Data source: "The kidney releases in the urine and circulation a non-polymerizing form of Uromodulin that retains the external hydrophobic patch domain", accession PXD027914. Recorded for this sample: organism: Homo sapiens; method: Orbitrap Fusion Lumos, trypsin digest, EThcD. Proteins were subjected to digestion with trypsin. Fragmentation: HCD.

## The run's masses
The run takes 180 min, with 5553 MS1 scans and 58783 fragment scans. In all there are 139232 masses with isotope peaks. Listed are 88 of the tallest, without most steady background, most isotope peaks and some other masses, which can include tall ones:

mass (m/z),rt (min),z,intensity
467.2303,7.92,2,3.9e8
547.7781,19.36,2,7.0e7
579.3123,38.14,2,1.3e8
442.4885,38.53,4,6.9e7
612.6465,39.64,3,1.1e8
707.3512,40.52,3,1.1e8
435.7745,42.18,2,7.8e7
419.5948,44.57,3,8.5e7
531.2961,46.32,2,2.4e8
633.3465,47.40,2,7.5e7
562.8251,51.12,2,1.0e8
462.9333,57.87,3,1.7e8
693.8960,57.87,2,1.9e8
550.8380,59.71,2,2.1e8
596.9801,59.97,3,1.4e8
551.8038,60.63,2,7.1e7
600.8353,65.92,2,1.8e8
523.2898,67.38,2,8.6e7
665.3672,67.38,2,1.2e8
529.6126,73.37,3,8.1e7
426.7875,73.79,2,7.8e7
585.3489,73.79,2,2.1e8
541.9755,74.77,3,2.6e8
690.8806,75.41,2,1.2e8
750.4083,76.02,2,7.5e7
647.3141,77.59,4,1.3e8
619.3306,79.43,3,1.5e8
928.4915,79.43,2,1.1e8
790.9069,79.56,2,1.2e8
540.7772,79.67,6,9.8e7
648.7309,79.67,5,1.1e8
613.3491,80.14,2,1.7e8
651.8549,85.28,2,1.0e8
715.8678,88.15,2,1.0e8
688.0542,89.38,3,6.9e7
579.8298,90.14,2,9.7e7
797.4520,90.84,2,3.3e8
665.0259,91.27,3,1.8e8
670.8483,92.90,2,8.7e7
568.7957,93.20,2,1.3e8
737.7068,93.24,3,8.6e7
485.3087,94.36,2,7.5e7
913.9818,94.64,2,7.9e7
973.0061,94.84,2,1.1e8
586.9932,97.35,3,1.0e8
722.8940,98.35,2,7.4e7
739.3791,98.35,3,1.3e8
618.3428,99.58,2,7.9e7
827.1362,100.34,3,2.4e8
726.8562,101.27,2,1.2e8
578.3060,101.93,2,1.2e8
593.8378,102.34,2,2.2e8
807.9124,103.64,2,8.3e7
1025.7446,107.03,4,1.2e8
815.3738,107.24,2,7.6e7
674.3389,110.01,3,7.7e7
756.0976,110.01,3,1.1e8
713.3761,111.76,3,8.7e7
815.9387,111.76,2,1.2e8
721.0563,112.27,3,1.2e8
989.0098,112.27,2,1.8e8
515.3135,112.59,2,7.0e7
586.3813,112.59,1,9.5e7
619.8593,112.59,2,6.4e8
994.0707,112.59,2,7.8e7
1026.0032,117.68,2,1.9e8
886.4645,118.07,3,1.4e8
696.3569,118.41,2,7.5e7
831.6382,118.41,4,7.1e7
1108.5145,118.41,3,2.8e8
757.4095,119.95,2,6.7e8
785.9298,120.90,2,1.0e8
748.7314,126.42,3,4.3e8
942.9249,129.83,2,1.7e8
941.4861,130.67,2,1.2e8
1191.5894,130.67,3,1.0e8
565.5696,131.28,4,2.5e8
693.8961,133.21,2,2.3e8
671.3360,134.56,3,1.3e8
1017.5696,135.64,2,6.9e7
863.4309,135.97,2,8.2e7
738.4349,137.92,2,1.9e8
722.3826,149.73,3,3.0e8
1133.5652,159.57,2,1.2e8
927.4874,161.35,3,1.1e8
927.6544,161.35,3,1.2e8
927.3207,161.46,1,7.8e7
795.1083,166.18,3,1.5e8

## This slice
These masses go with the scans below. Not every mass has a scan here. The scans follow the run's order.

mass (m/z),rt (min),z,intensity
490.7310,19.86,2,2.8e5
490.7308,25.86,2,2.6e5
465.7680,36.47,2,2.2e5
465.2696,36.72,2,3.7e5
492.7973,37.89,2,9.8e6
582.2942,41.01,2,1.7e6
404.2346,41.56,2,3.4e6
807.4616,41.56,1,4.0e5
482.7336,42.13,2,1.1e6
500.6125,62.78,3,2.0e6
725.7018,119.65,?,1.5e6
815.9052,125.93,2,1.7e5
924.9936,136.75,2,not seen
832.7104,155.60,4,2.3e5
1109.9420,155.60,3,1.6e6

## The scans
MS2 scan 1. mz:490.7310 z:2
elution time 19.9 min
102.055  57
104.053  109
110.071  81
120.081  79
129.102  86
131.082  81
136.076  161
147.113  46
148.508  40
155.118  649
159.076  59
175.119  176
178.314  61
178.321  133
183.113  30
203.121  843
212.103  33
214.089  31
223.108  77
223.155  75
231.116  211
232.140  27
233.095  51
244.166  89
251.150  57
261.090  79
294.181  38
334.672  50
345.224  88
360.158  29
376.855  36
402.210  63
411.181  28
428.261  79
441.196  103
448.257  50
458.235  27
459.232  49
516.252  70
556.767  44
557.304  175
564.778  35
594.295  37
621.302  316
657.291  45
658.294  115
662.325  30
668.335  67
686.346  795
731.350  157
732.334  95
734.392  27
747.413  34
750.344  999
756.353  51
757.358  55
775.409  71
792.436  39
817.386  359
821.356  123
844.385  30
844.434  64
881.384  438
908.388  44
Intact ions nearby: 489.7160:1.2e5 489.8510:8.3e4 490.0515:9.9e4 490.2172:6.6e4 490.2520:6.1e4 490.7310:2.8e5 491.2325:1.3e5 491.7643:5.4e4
First choice: VMEEM[Oxidation]GLR (very strong, 99%)
Ions assigned:
102.06 E immonium
104.05 M immonium
175.12 y1
203.12 a2
231.12 b2
233.10 ME-CO internal
261.09 ME internal
345.22 y3
360.16 b3
428.26 y4-CH4SO
441.20 y7++
557.30 y5-CH4SO
621.30 y5
686.35 y6-CH4SO
732.33 y6-H2O
750.34 y6
817.39 y7-CH4SO
881.38 y7

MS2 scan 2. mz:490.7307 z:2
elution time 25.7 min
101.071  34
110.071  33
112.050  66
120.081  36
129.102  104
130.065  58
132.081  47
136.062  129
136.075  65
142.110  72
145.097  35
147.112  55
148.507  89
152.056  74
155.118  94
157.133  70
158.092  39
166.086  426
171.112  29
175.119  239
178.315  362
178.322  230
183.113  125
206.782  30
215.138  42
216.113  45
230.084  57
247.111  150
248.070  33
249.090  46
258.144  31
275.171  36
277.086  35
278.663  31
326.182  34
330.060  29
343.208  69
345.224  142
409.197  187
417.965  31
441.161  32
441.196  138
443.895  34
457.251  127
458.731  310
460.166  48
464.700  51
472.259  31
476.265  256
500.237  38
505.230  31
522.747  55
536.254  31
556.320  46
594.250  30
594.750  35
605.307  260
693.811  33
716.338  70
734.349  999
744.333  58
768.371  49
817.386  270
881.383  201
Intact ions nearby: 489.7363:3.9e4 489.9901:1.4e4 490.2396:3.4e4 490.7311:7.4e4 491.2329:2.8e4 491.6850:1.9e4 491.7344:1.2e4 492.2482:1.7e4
The same precursor as scan 1, but 6 min later. A modification may sit on another residue here, which would move the fragments between the two sites. The peaks in common include scan 1's y1, y3, y7 and y7++.
First choice: VM[Oxidation]EEMGLR (very strong, 99%)
Ions assigned:
158.09 y1-NH3
175.12 y1
183.11 b2-CH4SO
247.11 b2
345.22 y3
409.20 y7-CH4SO++
441.20 y7++
458.73 precursor-CH4SO++
476.27 y4
605.31 y5
716.34 y6-H2O
734.35 y6
817.39 y7-CH4SO
881.38 y7

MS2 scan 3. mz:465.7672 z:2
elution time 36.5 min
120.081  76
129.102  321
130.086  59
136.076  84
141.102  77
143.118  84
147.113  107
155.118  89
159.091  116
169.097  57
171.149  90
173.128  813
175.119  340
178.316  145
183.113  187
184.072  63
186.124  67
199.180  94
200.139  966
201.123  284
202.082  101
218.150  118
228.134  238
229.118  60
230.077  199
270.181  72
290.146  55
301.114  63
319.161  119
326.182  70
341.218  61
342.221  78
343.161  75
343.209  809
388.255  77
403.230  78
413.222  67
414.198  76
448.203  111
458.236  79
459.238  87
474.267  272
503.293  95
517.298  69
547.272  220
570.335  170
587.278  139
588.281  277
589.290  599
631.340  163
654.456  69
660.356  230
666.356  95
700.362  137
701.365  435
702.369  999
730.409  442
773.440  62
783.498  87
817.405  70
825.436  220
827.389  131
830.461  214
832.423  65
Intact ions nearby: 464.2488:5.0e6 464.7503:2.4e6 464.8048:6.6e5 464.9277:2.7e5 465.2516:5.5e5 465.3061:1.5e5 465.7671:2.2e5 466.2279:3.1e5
First choice: VGIIVEGDK isolated at M+1 (strong, 90%)
Ions assigned:
129.10 a2
130.09 y1-NH3
147.11 y1
270.18 b3
319.16 y3
448.20 y4
547.27 y5
660.36 y6
773.44 y7
830.46 y8

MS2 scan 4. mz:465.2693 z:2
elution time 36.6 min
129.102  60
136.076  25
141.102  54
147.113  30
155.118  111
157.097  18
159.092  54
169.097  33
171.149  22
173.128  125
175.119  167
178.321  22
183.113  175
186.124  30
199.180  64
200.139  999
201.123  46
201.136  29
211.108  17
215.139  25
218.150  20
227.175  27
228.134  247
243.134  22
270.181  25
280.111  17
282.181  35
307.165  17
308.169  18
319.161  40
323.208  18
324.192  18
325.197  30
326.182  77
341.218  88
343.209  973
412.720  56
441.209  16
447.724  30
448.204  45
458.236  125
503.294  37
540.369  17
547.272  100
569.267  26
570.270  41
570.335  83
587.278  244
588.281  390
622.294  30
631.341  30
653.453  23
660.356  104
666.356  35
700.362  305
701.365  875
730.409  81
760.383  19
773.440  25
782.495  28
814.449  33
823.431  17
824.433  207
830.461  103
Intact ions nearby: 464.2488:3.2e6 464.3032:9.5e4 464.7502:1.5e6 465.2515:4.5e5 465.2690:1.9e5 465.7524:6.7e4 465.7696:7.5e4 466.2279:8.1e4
First choice: VGIIVEGDK (strong, 90%)
Ions assigned:
129.10 a2
147.11 y1
157.10 b2
270.18 b3
319.16 y3
448.20 y4
547.27 y5
660.36 y6
773.44 y7
830.46 y8
Probably mixed in: NLLEDPAR [z=2] - y1 175.12, b2 228.13, b3 341.22, y3 343.21, y4 458.24, y5 587.28, y6 700.36

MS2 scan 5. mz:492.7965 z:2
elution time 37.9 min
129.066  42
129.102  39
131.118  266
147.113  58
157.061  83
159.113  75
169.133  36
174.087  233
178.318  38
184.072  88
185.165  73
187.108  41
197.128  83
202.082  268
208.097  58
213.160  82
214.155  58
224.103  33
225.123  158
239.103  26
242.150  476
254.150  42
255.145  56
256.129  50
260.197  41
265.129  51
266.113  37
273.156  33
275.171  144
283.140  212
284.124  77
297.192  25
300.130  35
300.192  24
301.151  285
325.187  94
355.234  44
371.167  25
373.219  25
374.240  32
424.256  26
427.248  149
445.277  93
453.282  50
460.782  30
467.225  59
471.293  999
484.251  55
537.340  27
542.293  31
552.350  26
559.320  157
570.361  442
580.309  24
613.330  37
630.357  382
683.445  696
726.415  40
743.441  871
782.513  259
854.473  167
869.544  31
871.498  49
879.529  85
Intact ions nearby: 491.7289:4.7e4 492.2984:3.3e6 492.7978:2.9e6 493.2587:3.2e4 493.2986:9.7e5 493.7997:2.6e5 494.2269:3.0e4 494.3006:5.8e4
First choice: LQLANGQLK (very strong, 99%)
Ions assigned:
129.10 y1-H2O
147.11 y1
214.16 a2
225.12 b2-NH3
242.15 b2
260.20 y2
300.13 NGQ internal
355.23 b3
371.17 ANGQ internal
445.28 y4
542.29 y5-NH3
559.32 y5
580.31 b6-NH3
613.33 y6-NH3
630.36 y6
726.42 y7-NH3
743.44 y7
854.47 y8-NH3
871.50 y8
Probably mixed in: NSVIVPVGAK [z=2] - b2 202.08, y3 275.17, b3 301.15, y4 374.24, y5 471.29, y6 570.36, y7 683.45, y8 782.51, y9 869.54

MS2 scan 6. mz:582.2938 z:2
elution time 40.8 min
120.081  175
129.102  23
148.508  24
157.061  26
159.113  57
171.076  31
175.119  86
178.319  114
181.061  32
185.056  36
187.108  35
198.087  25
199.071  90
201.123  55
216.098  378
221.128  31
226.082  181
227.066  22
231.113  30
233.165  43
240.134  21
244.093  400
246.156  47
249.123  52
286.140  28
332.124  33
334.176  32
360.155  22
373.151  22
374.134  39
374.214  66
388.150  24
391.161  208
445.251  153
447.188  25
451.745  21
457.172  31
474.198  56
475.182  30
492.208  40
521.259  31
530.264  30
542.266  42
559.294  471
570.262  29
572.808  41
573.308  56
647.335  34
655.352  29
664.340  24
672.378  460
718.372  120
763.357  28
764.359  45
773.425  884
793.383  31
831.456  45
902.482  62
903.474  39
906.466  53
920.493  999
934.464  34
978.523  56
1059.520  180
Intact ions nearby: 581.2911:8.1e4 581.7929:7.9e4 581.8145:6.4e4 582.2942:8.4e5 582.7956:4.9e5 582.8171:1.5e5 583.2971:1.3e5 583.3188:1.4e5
First choice: NEFTLNAQAR (very strong, 99%)
Ions assigned:
120.08 F immonium
175.12 y1
216.10 a2
221.13 FT-CO internal
226.08 b2-H2O
227.07 b2-NH3
231.11 FT-H2O internal
244.09 b2
246.16 y2
249.12 FT internal
373.15 b3-H2O
374.13 b3-NH3
374.21 y3
391.16 b3
445.25 y4
451.75 y8-H2O++
474.20 b4-H2O
475.18 b4-NH3
492.21 b4
542.27 y5-NH3
559.29 y5
655.35 y6-NH3
672.38 y6
773.43 y7
902.48 y8-H2O
903.47 y8-NH3
920.49 y8

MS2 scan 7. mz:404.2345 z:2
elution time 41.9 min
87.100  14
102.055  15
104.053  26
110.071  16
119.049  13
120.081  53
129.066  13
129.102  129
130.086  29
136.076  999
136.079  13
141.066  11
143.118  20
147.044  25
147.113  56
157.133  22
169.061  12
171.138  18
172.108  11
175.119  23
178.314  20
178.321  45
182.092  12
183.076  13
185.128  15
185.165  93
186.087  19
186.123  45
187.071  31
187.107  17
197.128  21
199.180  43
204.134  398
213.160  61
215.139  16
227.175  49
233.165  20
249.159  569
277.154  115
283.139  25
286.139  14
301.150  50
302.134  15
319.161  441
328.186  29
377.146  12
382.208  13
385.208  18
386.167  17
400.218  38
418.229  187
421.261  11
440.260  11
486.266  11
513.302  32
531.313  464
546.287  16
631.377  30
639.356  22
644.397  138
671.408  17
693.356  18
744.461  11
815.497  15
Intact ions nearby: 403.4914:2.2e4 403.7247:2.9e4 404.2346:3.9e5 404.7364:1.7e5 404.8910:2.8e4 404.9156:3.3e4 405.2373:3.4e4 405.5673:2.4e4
First choice: YLLVDGK (very strong, 99%)
Ions assigned:
129.10 y1-H2O
130.09 y1-NH3
136.08 Y immonium
147.11 y1
185.17 LV-CO internal
186.12 y2-H2O
187.11 y2-NH3
199.18 LL-CO internal
204.13 y2
213.16 LV internal
227.18 LL internal
249.16 a2
277.15 b2
301.15 y3-H2O
302.13 y3-NH3
319.16 y3
328.19 LVD internal
385.21 LVDG internal
400.22 y4-H2O
418.23 y4
513.30 y5-H2O
531.31 y5
644.40 y6

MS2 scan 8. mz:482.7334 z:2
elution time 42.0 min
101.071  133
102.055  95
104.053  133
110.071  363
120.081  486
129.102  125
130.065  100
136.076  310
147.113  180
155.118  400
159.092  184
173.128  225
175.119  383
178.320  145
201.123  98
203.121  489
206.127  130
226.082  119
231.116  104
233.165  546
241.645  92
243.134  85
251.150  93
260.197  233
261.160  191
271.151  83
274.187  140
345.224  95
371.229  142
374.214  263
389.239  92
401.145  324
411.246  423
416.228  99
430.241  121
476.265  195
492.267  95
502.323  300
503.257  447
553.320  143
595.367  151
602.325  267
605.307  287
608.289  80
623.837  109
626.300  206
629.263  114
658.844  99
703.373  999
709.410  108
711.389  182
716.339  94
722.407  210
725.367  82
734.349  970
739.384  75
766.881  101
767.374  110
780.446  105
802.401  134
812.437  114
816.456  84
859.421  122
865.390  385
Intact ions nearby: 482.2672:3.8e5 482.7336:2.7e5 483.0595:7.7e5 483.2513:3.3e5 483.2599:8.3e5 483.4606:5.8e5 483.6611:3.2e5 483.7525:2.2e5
Compared with scan 2, the neutral mass is about 15.99 Da lighter. Shared peaks include scan 2's y1, y3, y4, y5 and y6. Shifted by that mass: that scan's b2 to 231.12, y7 to 865.39.
First choice: VMEEMGLR (very strong, 99%)
Ions assigned:
102.06 E immonium
104.05 M immonium
175.12 y1
203.12 a2
231.12 b2
345.22 y3
476.27 y4
605.31 y5
716.34 y6-H2O
734.35 y6
865.39 y7
Probably mixed in: FLTVEGAAR [z=2] - b2 261.16, y4 374.21, y5 503.26, y6 602.33, y7 703.37, y8 816.46

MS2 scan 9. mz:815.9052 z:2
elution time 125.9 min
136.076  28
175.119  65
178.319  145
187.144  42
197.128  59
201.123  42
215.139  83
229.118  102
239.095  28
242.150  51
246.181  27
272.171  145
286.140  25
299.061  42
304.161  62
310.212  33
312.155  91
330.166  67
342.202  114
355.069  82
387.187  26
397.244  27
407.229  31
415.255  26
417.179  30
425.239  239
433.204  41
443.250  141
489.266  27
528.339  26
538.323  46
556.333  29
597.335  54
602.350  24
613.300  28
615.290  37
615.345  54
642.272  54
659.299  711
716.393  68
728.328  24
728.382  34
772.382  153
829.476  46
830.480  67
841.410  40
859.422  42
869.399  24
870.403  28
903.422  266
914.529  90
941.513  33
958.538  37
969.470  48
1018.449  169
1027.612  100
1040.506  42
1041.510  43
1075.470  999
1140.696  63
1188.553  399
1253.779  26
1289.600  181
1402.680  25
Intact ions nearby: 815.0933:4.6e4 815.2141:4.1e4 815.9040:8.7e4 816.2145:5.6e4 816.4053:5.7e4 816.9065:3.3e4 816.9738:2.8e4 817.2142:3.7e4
First choice: LDLTLGDMIPEEER (very strong, 99%)
Ions assigned:
175.12 y1
187.14 LT-CO internal
197.13 LT-H2O internal
201.12 a2
215.14 LT internal
229.12 b2
286.14 LGD internal
304.16 y2
312.16 DLT-H2O internal
330.17 DLT internal
342.20 b3
387.19 TLGD internal
415.26 a4
417.18 LGDM internal
425.24 b4-H2O
433.20 y3
443.25 b4
528.34 a5
538.32 b5-H2O
556.33 b5
642.27 y5-NH3
659.30 y5
728.38 b7
772.38 y6
841.41 b8-H2O
859.42 b8
903.42 y7
1018.45 y8
1075.47 y9
1188.55 y10
1289.60 y11
1402.68 y12
Probably mixed in: YSQLLLVVTGPLGSGK [z=2] - y7 615.35, y8 716.39, y10 914.53, y11 1027.61, y12 1140.70, y13 1253.78

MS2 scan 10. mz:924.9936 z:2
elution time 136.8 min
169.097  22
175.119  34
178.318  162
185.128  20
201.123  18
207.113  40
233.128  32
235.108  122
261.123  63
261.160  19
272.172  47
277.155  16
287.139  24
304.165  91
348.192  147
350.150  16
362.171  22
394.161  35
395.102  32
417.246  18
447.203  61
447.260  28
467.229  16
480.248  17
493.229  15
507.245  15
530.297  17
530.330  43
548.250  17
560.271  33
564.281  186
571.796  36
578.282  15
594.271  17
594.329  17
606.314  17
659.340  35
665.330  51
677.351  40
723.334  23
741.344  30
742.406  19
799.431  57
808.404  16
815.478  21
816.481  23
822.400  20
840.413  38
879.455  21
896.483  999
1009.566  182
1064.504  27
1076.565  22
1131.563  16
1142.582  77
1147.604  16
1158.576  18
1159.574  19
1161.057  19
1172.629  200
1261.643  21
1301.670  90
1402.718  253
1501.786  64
First choice: AYLVTEYLPGPDIIER (very strong, 99%)
Ions assigned:
175.12 y1
201.12 VT internal
207.11 a2
235.11 b2
277.16 YL internal
304.17 y2
348.19 b3
394.16 TEY internal
417.25 y3
447.26 b4
480.25 PGPDI internal
493.23 VTEY internal
507.25 TEYL internal
530.30 b5-H2O
530.33 y4
659.34 b6-H2O
677.35 b6
742.41 y6
799.43 y7
822.40 b7-H2O
840.41 b7
879.46 y8-NH3
896.48 y8
1009.57 y9
1172.63 y10
1301.67 y11
1402.72 y12
1501.79 y13

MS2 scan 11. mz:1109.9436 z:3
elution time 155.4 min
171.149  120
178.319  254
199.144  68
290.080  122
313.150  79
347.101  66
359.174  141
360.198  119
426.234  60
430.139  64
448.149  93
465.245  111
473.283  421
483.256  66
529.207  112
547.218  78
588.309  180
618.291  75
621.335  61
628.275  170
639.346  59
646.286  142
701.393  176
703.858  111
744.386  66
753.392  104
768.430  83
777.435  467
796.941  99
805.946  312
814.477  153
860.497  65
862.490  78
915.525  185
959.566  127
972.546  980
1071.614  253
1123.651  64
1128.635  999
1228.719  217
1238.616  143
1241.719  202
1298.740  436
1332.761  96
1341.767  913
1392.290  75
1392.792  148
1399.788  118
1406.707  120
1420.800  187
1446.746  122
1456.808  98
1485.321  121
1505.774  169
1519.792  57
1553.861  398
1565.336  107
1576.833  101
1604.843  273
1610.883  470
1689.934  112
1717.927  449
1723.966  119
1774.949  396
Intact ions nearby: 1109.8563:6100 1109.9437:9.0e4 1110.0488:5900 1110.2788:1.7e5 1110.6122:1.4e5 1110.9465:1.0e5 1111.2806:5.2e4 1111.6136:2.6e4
First choice: VVC[Carbamidomethyl]EGTPEPLRPAVVIGPGTGLGVGTLLDLGAGR (very strong, 99%)
Ions assigned:
171.15 a2
199.14 b2
290.08 C[Carbamidomethyl]E internal
313.15 GPGT internal
347.10 C[Carbamidomethyl]EG internal
359.17 b3
360.20 y4
426.23 PGTGL internal
448.15 C[Carbamidomethyl]EGT internal
473.28 y5
483.26 PGTGLG internal
588.31 y6
618.29 a6
628.28 b6-H2O
646.29 b6
701.39 y7
703.86 b13++
744.39 b14-H2O++
753.39 b14++
768.43 y17-H2O++
777.44 y17++
796.94 y18-H2O++
805.95 y18++
814.48 y8
862.49 y19++
915.53 y9
972.55 y10
1071.61 y11
1123.65 y24++
1128.64 y12
1228.72 y26++
1238.62 b11
1241.72 y13
1298.74 y14
1332.76 y28-H2O++
1341.77 y28++
1392.29 y29++
1392.79 y29++ 13C
1399.79 y15
1406.71 b13
1420.80 y30++
1456.81 y16
1485.32 y31++
1505.77 b14
1553.86 y17
1565.34 y32++
1604.84 b15
1610.88 y18
1689.93 a16
1717.93 b16
1723.97 y19
1774.95 b17

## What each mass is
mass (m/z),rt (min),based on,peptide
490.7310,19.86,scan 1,VMEEM[Oxidation]GLR
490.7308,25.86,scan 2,VM[Oxidation]EEMGLR
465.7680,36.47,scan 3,VGIIVEGDK isolated at M+1
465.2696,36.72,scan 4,VGIIVEGDK
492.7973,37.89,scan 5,LQLANGQLK
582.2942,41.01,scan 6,NEFTLNAQAR
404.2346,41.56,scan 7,YLLVDGK
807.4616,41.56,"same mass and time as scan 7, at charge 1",YLLVDGK
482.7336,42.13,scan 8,VMEEMGLR
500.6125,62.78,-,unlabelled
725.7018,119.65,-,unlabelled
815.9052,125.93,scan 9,LDLTLGDMIPEEER
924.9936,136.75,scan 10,AYLVTEYLPGPDIIER
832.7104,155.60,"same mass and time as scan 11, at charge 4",VVC[Carbamidomethyl]EGTPEPLRPAVVIGPGTGLGVGTLLDLGAGR
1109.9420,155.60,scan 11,VVC[Carbamidomethyl]EGTPEPLRPAVVIGPGTGLGVGTLLDLGAGR